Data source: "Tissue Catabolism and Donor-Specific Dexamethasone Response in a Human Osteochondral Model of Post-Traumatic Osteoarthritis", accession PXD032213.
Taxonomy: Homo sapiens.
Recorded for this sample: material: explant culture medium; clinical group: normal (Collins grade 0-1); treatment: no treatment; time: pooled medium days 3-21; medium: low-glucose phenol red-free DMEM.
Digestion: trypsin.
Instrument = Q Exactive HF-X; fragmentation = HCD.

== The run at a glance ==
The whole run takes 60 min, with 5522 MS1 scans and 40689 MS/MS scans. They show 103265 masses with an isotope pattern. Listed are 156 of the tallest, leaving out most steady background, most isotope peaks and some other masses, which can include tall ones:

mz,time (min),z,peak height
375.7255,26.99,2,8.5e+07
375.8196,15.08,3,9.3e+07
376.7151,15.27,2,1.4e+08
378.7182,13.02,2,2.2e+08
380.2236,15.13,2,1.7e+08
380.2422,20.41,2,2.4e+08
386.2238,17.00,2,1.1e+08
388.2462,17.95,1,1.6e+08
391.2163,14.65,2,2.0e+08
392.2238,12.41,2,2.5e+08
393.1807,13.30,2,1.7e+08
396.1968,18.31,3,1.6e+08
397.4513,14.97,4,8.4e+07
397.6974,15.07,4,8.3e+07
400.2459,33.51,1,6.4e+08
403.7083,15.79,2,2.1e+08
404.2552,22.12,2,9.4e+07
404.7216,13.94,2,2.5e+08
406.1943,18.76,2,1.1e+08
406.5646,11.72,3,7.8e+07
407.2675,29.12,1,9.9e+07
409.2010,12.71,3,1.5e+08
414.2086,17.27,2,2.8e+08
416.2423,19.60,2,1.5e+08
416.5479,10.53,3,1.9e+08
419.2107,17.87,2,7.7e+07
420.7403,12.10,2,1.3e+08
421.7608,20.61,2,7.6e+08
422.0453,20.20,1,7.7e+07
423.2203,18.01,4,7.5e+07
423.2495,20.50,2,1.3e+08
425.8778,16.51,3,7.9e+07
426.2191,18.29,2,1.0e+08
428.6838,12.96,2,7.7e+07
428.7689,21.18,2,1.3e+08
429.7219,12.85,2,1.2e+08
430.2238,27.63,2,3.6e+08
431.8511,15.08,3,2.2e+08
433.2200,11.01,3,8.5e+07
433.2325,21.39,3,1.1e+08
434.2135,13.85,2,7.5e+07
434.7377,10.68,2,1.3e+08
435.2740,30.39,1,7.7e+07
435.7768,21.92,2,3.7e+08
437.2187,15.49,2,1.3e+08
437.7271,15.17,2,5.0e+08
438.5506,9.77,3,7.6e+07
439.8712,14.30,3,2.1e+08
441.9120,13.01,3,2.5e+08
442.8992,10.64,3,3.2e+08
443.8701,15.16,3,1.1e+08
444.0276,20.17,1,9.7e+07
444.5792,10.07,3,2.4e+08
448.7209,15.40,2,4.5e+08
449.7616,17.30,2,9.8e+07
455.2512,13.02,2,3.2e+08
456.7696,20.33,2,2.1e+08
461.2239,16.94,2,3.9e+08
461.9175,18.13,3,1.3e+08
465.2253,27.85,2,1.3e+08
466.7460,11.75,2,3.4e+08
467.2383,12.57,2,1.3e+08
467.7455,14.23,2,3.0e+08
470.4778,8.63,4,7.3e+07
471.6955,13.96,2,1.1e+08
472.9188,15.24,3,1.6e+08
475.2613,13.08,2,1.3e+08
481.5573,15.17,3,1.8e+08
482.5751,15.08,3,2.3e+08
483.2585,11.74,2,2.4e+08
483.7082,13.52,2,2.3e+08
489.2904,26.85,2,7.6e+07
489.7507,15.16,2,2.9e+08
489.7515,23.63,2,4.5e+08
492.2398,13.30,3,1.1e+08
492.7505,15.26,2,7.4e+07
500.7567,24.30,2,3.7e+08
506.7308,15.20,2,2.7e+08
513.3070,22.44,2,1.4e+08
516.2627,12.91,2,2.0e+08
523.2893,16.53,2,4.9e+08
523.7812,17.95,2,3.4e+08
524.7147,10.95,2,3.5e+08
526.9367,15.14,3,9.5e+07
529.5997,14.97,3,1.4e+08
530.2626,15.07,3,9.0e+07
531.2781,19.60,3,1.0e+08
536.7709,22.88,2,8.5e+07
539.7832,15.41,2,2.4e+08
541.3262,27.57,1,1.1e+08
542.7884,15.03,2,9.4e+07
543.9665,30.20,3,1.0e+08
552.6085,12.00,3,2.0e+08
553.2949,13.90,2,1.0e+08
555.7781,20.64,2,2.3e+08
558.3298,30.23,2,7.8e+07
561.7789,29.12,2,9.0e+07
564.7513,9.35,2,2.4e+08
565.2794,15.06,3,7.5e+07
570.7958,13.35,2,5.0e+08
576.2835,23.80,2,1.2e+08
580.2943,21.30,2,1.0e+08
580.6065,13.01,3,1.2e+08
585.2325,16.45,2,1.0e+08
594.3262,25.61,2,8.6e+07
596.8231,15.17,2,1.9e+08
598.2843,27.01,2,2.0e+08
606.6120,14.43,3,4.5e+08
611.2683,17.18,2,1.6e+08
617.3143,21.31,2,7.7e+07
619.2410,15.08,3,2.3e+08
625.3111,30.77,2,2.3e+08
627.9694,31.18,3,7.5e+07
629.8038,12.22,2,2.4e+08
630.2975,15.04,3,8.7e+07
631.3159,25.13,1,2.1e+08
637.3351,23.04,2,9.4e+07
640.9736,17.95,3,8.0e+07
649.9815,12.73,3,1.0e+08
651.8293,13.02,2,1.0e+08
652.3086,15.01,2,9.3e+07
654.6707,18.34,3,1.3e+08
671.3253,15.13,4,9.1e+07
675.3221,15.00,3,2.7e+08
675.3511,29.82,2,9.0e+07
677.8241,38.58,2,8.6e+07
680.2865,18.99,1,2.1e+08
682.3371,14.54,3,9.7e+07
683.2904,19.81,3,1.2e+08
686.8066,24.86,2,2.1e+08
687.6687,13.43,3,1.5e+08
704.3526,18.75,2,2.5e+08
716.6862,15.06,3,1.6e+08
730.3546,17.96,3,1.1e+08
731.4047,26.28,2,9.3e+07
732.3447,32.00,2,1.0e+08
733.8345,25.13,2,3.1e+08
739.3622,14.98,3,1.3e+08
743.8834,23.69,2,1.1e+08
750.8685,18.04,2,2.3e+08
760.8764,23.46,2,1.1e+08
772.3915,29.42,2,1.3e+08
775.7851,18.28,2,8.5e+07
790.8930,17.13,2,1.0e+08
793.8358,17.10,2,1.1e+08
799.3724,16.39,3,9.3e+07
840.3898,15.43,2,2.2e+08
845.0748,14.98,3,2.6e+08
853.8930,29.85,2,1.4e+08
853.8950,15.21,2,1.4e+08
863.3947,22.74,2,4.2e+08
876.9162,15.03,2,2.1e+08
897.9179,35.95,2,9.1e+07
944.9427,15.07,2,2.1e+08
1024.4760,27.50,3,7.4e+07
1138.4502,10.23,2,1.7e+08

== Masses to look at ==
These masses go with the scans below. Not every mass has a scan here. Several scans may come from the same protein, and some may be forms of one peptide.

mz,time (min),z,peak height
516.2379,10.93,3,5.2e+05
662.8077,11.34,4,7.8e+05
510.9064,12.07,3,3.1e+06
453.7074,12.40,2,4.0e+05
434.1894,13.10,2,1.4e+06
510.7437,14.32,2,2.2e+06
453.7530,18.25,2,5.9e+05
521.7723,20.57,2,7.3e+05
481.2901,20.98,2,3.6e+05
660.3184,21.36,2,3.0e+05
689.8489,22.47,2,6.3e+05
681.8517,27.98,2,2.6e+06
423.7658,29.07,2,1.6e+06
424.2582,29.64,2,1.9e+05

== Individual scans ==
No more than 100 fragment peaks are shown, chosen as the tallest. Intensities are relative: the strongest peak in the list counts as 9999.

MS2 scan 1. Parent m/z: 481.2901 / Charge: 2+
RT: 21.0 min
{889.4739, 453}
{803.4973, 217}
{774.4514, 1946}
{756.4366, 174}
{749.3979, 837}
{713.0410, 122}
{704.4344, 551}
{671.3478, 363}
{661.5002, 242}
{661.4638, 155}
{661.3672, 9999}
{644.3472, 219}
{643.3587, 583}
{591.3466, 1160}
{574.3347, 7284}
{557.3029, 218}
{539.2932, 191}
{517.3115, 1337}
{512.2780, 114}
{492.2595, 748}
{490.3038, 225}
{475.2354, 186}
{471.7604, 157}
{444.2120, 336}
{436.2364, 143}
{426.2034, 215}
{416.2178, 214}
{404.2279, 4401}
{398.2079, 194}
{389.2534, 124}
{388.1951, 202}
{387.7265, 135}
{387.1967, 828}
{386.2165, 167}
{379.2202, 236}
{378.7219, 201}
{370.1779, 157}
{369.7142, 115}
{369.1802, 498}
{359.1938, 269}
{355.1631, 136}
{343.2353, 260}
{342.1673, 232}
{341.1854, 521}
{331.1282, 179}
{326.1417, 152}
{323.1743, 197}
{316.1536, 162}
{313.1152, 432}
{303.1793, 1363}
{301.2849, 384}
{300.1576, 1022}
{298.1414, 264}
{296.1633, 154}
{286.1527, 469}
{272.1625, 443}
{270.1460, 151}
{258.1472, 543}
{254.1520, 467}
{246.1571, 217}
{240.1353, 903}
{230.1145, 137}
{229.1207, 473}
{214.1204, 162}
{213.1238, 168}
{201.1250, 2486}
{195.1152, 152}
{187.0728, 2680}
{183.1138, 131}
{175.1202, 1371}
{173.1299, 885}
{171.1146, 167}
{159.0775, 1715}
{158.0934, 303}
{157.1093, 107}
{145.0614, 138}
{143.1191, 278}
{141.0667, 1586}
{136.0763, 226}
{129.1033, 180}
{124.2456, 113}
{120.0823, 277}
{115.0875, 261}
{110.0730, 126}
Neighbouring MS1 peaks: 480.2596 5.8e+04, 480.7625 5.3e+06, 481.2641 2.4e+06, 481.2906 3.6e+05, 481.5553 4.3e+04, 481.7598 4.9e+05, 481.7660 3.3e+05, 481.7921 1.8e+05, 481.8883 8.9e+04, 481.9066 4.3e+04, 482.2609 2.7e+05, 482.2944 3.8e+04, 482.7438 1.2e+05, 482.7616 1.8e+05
Peaks accounted for:
175.1202  y1 +R
389.2534  y3 +IT
490.3038  y4 +T
591.3466  y5 +T
704.4344  y6 +I
803.4973  y7 +V
159.0775  b2 +GT
258.1472  b3 +V
157.1093  y1-H2O
158.0934  y1-NH3
141.0667  b2-H2O
240.1353  b3-H2O
Hits: {"GTVITTITR": "90%"}

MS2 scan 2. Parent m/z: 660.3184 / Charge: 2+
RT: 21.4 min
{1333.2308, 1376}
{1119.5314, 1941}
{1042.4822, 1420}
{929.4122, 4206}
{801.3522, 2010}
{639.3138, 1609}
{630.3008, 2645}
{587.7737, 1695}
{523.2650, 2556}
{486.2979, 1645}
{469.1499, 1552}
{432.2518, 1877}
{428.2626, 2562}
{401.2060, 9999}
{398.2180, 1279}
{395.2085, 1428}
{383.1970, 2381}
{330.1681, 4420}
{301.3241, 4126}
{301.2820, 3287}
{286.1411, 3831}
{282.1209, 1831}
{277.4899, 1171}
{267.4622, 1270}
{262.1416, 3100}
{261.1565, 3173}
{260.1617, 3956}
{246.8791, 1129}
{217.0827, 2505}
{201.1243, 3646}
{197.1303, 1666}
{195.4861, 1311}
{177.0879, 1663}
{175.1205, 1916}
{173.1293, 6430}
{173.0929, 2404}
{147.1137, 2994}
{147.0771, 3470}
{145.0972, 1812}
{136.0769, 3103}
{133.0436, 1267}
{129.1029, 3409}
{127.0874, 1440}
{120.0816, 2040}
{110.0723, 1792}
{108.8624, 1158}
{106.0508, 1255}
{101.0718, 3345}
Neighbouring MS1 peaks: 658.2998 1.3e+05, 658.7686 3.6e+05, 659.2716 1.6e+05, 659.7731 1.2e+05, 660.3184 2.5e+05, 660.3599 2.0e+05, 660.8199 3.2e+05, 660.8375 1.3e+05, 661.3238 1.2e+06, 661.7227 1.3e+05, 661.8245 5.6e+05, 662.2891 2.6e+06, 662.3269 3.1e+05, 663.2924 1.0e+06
Peaks accounted for:
106.0508  y1 +S
177.0879  y2 +A
282.1209  b3 +SGH
395.2085  b4 +I
523.2650  b5 +Q
801.3522  b7 +DY
929.4122  b8 +Q
1042.4822  b9 +I
101.0718  Q immonium
110.0723  H immonium
136.0769  Y immonium
Hits: {"SGHIQDYQITAS": "99%"}

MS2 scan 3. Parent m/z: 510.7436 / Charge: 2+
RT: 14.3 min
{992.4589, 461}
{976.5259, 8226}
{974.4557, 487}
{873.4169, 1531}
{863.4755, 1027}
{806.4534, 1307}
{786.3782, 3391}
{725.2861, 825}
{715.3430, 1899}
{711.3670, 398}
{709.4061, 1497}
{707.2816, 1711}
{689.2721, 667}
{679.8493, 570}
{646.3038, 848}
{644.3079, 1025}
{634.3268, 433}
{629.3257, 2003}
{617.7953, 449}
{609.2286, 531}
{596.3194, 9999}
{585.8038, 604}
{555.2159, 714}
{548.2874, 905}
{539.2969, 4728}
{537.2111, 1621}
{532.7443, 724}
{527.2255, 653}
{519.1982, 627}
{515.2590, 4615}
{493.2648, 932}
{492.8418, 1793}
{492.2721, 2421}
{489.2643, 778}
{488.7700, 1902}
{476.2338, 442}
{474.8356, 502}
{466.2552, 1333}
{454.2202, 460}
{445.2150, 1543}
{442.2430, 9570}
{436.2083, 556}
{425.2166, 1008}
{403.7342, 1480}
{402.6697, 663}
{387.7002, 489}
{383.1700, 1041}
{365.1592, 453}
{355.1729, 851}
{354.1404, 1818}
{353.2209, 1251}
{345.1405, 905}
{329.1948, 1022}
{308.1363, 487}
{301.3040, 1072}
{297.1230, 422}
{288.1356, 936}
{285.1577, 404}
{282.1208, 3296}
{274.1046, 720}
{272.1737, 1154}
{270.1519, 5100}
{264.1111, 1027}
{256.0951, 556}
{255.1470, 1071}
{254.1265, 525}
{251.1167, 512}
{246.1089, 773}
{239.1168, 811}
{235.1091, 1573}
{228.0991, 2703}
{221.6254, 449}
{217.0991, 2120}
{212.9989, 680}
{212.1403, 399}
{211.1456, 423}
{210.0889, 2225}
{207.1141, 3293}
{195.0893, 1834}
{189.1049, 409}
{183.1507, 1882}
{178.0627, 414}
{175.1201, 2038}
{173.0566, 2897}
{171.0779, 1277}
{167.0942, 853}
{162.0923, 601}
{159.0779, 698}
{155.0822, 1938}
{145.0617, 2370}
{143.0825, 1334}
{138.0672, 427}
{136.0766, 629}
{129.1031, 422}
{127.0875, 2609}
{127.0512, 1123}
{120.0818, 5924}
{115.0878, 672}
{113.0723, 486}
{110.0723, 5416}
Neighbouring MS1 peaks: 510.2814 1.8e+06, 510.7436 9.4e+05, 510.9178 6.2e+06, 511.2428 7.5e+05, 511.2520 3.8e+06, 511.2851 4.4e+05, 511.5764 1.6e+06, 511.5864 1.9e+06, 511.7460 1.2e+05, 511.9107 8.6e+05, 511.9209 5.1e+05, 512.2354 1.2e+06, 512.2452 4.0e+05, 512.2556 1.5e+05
Peaks accounted for:
175.1201  y1 +R
515.2590  y4 +PNE
644.3079  y5 +E
715.3430  y6 +A
786.3782  y7 +A
873.4169  y8 +S
235.1091  b2 +FS
217.0991  b2-H2O
288.1356  b3-H2O
207.1141  a2
120.0818  F immonium
Hits: {"FSAAEPNER": "99%"}

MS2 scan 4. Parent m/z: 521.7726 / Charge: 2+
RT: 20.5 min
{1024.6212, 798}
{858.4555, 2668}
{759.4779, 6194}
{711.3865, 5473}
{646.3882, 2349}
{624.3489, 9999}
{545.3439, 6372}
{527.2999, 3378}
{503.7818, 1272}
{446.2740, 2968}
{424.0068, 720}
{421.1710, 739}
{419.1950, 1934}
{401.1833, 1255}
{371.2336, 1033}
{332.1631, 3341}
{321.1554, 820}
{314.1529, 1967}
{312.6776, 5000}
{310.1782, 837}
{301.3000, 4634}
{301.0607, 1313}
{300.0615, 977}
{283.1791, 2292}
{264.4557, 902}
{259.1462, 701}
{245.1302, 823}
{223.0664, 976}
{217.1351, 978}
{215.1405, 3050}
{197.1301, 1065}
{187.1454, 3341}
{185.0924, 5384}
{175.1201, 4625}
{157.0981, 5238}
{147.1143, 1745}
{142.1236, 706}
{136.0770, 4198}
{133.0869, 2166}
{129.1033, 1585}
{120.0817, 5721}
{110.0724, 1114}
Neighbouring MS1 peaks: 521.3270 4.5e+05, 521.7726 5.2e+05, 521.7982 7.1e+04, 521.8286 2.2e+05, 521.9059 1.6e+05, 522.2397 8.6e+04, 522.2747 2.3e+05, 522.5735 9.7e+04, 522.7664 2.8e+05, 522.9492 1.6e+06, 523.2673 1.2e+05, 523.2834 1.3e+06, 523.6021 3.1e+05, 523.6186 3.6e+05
Peaks accounted for:
175.1201  y1 +R
527.2999  y5
624.3489  y6 +P
312.6776  y6 2+
711.3865  y7 +S
858.4555  y8 +F
185.0924  b2 +SP
332.1631  b3 +F
419.1950  b4 +S
314.1529  b3-H2O
401.1833  b4-H2O
157.0981  a2
217.1351  int PF-CO
245.1302  int PF
120.0817  F immonium
Hits: {"SPFSPPSPAR": "99%"}

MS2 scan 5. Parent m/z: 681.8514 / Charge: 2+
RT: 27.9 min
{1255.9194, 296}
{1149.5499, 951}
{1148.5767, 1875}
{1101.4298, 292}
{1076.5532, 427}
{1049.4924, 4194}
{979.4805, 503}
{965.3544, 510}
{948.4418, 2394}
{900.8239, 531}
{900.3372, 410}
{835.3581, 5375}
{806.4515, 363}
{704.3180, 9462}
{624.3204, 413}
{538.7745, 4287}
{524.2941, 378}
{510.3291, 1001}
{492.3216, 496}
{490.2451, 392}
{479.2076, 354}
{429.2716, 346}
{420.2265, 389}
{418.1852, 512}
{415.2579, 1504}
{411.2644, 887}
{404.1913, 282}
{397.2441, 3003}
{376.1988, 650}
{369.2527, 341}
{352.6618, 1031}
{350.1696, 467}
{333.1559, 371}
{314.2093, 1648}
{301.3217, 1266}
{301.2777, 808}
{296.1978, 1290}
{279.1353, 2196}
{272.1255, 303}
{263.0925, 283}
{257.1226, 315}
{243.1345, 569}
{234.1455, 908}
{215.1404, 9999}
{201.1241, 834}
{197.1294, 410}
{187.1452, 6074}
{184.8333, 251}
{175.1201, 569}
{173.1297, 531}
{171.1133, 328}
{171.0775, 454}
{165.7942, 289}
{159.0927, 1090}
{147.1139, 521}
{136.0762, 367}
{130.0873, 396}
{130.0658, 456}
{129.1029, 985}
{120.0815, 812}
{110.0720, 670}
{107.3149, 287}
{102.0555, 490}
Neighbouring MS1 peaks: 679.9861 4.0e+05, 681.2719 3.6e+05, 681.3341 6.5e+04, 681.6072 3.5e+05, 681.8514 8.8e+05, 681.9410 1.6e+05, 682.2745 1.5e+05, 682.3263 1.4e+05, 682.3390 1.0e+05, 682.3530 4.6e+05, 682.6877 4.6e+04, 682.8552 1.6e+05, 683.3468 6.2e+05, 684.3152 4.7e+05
Peaks accounted for:
175.1201  y1 +R
479.2076  y4 +GSC[Carbamidomethyl]
704.3180  y6 +PQ
352.6618  y6 2+
835.3581  y7 +M
418.1852  y7 2+
948.4418  y8 +I
1049.4924  y9 +T
215.1404  b2 +TL
314.2093  b3 +V
415.2579  b4 +T
197.1294  b2-H2O
296.1978  b3-H2O
397.2441  b4-H2O
510.3291  b5-H2O
187.1452  a2
173.1297  int VT-CO
201.1241  int VT
Hits: {"TLVTIMPQGSC[Carbamidomethyl]R": "99%"}

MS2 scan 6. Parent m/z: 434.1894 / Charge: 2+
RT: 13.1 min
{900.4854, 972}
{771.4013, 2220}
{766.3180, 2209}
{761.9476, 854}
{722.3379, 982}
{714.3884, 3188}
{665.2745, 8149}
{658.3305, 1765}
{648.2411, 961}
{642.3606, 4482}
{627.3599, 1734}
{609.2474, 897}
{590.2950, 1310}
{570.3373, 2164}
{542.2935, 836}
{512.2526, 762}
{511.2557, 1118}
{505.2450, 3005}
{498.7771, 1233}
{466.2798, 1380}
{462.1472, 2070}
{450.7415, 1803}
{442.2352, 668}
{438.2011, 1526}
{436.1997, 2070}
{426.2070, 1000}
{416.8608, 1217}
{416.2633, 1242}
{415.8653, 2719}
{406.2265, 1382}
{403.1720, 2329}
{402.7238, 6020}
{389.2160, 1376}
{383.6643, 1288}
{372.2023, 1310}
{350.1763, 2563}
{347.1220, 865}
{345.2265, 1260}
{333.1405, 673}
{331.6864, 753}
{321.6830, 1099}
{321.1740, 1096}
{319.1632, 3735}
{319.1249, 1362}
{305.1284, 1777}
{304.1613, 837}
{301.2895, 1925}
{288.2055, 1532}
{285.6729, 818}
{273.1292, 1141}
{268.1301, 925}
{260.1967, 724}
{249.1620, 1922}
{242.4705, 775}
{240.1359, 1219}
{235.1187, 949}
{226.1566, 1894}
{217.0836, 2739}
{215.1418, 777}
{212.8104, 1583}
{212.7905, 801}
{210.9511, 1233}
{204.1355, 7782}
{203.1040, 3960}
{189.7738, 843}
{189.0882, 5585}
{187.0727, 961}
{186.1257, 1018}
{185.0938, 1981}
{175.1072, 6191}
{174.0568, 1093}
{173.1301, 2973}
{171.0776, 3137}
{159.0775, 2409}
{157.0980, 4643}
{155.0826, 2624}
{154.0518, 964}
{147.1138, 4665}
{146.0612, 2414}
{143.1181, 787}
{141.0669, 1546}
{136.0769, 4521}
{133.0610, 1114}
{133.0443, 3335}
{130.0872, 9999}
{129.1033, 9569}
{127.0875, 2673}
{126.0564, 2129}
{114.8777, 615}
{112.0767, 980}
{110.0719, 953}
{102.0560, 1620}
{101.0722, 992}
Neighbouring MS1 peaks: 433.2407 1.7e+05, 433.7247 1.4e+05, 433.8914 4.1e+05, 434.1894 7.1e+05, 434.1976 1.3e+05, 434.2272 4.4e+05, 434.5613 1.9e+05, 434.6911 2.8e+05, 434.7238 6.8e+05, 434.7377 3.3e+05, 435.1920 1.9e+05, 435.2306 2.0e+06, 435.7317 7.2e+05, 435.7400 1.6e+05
Peaks accounted for:
147.1138  y1 +K
204.1355  y2 +G
319.1632  y3 +D
505.2450  y4 +W
665.2745  y5 +C[Carbamidomethyl]
333.1405  y5 2+
766.3180  y6 +T
383.6643  y6 2+
203.1040  b2 +TT
129.1033  y1-H2O
130.0872  y1-NH3
186.1257  y2-H2O
185.0938  b2-H2O
175.1072  a2
462.1472  int C[Carbamidomethyl]WD
133.0443  C(cam) immonium
Hits: {"TTC[Carbamidomethyl]WDGK": "99%"}

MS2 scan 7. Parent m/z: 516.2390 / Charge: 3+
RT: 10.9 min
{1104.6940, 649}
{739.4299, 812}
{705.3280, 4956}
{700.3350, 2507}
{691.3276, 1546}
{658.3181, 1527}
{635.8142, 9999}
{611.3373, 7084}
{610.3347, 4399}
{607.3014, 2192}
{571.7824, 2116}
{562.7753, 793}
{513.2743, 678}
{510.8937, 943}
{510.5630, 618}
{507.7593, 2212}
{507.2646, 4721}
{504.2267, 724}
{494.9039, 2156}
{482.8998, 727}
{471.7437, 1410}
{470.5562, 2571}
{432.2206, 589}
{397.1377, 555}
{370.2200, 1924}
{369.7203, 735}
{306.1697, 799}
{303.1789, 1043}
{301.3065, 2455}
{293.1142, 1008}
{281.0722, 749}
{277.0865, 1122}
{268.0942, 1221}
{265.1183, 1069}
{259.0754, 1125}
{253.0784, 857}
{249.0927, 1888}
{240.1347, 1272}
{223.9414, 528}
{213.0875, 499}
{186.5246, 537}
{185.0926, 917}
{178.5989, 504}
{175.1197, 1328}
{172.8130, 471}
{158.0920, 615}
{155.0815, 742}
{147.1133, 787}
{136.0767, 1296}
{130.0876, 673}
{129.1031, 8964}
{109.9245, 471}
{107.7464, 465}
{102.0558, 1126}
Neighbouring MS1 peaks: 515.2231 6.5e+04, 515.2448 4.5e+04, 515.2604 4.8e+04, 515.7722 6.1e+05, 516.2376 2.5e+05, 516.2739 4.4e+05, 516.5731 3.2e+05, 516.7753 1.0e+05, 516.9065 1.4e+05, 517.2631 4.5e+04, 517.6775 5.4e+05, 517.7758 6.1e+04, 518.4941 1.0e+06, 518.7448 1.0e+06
Peaks accounted for:
175.1197  y1 +R
303.1789  y3 +AG
432.2206  y4 +E
658.3181  y6 +PE
471.7437  y8 2+ +QR
507.2646  y9 2+ +A
571.7824  y10 2+ +E
607.3014  y11 2+ +A
635.8142  y12 2+ +G
700.3350  y13 2+ +E
277.0865  b2 +M[Oxidation]E
158.0920  y1-NH3
562.7753  y10-H2O 2+
691.3276  y13-H2O 2+
213.0875  b2-CH4SO
259.0754  b2-H2O
249.0927  a2
494.9039  precursor-CH4SO 3+
510.5630  precursor-NH3 3+
102.0558  E immonium
510.8937  precursor-NH3 3+ iso1
Hits: {"M[Oxidation]EGAEAQRPEEAGR": "99%"}

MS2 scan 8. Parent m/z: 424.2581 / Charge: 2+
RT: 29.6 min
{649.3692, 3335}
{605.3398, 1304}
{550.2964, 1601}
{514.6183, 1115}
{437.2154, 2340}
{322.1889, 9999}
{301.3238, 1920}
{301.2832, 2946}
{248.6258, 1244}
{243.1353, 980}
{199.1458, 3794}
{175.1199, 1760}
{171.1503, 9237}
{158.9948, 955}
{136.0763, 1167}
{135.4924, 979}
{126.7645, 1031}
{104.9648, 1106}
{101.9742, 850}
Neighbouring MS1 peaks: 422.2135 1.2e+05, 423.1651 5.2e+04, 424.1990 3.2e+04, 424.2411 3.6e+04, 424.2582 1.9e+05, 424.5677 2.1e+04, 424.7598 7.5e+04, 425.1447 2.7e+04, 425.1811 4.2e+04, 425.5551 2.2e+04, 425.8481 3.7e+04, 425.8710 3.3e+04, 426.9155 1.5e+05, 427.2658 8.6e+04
Peaks accounted for:
175.1199  y1 +R
322.1889  y2 +F
437.2154  y3 +N[Deamidated]
550.2964  y4 +L
649.3692  y5 +V
199.1458  b2 +VV
171.1503  a2
Hits: {"VVVLN[Deamidated]FR": "99%"}

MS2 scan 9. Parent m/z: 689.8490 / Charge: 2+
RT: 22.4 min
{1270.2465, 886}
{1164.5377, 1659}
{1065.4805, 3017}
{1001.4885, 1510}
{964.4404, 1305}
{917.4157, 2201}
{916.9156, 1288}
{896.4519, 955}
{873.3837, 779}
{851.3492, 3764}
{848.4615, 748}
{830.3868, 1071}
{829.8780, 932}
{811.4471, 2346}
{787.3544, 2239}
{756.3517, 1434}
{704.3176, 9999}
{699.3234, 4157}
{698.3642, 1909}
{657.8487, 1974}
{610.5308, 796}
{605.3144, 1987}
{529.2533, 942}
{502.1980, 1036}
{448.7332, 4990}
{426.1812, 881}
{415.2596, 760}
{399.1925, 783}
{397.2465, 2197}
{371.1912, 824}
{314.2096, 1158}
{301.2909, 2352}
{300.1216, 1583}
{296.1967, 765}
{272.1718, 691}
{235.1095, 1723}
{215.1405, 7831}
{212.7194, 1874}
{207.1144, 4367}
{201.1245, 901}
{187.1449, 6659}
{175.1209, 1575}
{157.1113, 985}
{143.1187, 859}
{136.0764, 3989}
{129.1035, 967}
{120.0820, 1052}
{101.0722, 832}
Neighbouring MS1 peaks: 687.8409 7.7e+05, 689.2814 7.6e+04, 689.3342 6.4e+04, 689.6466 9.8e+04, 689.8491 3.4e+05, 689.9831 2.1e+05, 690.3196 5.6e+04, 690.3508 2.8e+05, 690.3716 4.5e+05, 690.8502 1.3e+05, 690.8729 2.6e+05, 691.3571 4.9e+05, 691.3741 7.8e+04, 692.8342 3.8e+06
Against scan 5, the neutral mass is about 16.00 Da heavier. Recurring here: scan 5's b2, b3, b4, y1 and y6. Moved by the same mass, divided by the ion's charge: scan 5's y7 to 851.3492, y7 2+ to 426.1812, y8 to 964.4404, y9 to 1065.4805.
Peaks accounted for:
175.1209  y1 +R
704.3176  y6
851.3492  y7 +M[Oxidation]
426.1812  y7 2+
964.4404  y8 +I
1065.4805  y9 +T
1164.5377  y10 +V
215.1405  b2 +TL
314.2096  b3 +V
415.2596  b4 +T
157.1113  y1-H2O
787.3544  y7-CH4SO
1001.4885  y9-CH4SO
296.1967  b3-H2O
397.2465  b4-H2O
187.1449  a2
657.8487  precursor-CH4SO 2+
201.1245  int VT
101.0722  Q immonium
Hits: {"TLVTIM[Oxidation]PQGSC[Carbamidomethyl]R": "99%"}

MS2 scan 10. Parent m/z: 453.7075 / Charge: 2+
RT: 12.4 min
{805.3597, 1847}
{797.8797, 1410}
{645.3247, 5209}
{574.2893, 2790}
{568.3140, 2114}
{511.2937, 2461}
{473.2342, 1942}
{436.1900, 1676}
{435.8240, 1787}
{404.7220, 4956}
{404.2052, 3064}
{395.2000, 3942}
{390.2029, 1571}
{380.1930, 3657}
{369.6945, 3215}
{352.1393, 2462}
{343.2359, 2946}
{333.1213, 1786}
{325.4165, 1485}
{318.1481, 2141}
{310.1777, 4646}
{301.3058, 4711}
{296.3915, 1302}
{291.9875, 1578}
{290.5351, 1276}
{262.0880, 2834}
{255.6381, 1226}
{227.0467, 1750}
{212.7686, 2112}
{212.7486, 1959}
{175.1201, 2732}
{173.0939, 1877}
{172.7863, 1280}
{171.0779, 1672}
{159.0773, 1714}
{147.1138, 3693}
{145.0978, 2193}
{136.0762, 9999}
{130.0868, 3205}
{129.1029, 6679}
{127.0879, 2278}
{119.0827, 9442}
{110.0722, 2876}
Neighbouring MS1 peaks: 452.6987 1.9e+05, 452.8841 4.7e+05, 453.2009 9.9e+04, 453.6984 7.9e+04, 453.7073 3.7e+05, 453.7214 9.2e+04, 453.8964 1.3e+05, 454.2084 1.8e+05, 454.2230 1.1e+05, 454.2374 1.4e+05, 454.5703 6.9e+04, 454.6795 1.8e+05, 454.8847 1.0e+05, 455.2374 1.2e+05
Peaks accounted for:
147.1138  y1 +K
310.1777  y2 +Y
473.2342  y3 +Y
574.2893  y4 +T
645.3247  y5 +A
805.3597  y6 +C[Carbamidomethyl]
262.0880  b2 +TC[Carbamidomethyl]
333.1213  b3 +A
129.1029  y1-H2O
130.0868  y1-NH3
136.0762  Y immonium
Hits: {"TC[Carbamidomethyl]ATYYK": "99%"}

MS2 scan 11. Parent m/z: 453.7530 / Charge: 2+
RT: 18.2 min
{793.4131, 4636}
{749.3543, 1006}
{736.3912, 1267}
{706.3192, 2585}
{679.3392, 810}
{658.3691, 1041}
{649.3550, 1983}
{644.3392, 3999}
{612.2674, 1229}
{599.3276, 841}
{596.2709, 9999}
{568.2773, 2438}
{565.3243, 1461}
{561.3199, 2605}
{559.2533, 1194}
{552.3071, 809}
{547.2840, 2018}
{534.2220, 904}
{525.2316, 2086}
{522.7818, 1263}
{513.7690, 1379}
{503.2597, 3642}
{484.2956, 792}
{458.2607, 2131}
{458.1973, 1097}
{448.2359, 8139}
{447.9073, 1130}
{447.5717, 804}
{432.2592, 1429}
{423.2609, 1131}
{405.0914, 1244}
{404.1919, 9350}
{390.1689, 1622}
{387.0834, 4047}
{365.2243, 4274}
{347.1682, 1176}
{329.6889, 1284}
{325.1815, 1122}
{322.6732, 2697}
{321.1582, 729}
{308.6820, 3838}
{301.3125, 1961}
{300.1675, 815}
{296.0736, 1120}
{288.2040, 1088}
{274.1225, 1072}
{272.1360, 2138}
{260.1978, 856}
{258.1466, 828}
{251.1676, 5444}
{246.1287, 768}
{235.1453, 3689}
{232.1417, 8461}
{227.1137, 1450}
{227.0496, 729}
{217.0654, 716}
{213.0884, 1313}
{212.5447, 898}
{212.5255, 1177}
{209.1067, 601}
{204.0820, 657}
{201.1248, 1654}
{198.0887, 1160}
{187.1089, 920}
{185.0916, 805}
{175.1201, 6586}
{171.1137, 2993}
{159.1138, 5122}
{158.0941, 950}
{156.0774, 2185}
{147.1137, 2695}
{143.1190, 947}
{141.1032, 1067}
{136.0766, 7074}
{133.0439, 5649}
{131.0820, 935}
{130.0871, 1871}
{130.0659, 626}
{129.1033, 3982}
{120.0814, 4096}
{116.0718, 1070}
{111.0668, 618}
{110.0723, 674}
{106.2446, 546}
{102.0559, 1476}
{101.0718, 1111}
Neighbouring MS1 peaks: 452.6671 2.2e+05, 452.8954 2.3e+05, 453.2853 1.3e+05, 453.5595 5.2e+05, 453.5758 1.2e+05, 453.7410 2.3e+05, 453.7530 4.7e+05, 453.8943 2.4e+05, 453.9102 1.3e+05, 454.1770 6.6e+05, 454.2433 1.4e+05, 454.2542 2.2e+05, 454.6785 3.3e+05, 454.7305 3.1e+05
Peaks accounted for:
147.1137  y1 +K
260.1978  y2 +I
423.2609  y3 +Y
552.3071  y4 +E
649.3550  y5 +P
325.1815  y5 2+
736.3912  y6 +S
793.4131  y7 +G
171.1137  b2 +IG
258.1466  b3 +S
129.1033  y1-H2O
130.0871  y1-NH3
143.1190  a2
102.0559  E immonium
136.0766  Y immonium
Hits: {"IGSPEYIK": "90%"}

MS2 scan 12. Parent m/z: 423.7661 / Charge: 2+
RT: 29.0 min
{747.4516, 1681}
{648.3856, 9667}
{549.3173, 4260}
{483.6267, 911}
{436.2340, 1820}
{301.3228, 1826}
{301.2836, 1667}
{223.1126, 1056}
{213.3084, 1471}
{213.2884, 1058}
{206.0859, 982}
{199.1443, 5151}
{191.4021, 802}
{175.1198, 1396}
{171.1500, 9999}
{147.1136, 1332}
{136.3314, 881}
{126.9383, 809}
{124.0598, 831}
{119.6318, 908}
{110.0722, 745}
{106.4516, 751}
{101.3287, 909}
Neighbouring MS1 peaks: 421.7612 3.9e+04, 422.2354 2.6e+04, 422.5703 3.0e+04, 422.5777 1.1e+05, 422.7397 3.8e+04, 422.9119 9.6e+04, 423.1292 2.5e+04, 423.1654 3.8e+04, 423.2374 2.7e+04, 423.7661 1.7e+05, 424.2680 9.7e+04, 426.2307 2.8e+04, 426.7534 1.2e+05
Compared with scan 8, this peptide measures about 0.98 Da lighter. The peaks in common include scan 8's b2 and y1. Shifted by that mass: that scan's y3 to 436.2340, y4 to 549.3173, y5 to 648.3856.
Peaks accounted for:
175.1198  y1 +R
436.2340  y3 +NF
549.3173  y4 +L
648.3856  y5 +V
747.4516  y6 +V
199.1443  b2 +VV
171.1500  a2
Hits: {"VVVLNFR": "99%"}

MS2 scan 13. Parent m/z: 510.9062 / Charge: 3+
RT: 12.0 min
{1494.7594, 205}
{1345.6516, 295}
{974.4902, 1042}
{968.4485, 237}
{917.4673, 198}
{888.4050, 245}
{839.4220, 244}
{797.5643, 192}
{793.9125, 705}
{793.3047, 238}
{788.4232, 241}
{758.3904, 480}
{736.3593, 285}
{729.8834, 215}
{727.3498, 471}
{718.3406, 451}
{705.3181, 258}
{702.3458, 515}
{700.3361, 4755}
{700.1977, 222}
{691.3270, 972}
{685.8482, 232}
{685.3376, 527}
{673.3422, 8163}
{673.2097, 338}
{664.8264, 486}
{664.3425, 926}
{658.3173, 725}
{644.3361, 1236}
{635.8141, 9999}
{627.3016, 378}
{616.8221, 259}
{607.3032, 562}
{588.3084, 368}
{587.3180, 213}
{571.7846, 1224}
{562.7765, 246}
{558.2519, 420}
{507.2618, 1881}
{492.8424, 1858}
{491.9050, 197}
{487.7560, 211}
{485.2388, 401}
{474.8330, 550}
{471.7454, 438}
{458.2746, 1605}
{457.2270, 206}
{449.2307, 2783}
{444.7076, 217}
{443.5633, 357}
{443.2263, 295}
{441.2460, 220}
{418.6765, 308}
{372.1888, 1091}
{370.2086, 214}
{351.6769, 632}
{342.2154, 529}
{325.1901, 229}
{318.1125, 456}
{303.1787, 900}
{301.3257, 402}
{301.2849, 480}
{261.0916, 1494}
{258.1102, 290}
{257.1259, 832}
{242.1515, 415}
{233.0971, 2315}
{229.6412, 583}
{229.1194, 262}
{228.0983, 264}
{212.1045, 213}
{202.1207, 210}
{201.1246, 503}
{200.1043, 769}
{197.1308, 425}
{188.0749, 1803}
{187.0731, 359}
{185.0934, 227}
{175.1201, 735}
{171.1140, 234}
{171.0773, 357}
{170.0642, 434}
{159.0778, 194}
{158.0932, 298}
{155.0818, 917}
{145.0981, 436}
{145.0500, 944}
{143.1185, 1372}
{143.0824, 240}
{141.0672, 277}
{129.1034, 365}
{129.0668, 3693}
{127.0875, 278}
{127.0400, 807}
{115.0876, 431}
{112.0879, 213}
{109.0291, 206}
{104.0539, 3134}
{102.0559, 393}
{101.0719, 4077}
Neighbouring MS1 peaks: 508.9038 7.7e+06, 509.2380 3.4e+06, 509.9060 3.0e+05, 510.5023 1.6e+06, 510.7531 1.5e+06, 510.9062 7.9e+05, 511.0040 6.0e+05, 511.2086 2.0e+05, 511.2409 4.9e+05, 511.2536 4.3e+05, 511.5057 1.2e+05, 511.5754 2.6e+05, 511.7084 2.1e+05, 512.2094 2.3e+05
Against scan 7, the neutral mass is about 16.00 Da lighter. Shared peaks include scan 7's y3, y6, y8 2+, y9 2+, y10 2+, y11 2+, y12 2+ and y13 2+. Moved by the same mass: scan 7's b2 to 261.0916.
Peaks accounted for:
175.1201  y1 +R
303.1787  y3 +AG
658.3173  y6 +PEE
471.7454  y8 2+ +QR
507.2618  y9 2+ +A
571.7846  y10 2+ +E
607.3032  y11 2+ +A
635.8141  y12 2+ +G
700.3361  y13 2+ +E
261.0916  b2 +ME
318.1125  b3 +G
158.0932  y1-NH3
562.7765  y10-H2O 2+
627.3016  y12-NH3 2+
691.3270  y13-H2O 2+
233.0971  a2
258.1102  int EGA
101.0719  Q immonium
102.0559  E immonium
104.0539  M immonium
112.0879  R-NH3 immonium
Hits: {"MEGAEAQRPEEAGR": "99%"}

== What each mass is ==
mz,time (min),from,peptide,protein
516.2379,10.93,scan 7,M[Oxidation]EGAEAQRPEEAGR,PTX3
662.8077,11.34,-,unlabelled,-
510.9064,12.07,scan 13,MEGAEAQRPEEAGR,PTX3
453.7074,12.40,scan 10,TC[Carbamidomethyl]ATYYK,CFH
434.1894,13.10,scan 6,TTC[Carbamidomethyl]WDGK,CFH (or a close relative)
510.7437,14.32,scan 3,FSAAEPNER,PCOLCE2
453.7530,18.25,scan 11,IGSPEYIK,EDIL3
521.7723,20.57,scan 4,SPFSPPSPAR,PRG4
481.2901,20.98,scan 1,GTVITTITR,PCOLCE2
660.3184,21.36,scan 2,SGHIQDYQITAS,EDIL3
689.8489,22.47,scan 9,TLVTIM[Oxidation]PQGSC[Carbamidomethyl]R,CILP2
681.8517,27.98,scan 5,TLVTIMPQGSC[Carbamidomethyl]R,CILP2
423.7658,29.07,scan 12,VVVLNFR,PCOLCE2
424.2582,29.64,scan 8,VVVLN[Deamidated]FR,PCOLCE2

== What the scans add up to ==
- Scans 1, 3, 8 and 12: 3 peptides of Procollagen C-endopeptidase enhancer 2 (PCOLCE2, Q9UKZ9). These scans cover residues 70-76, 141-149 and 320-328 of its 415 residues.
- Scans 2 and 11: 2 peptides of EGF-like repeat and discoidin I-like domain-containing protein 3 (EDIL3, O43854). These scans cover residues 237-244 and 327-338 of its 480 residues.
- Scans 6 and 10: 2 peptides of Complement factor H (CFH, P08603). These scans cover residues 1017-1023 and 1216-1222 of its 1231 residues. 1 of the peptides could also come from a close relative.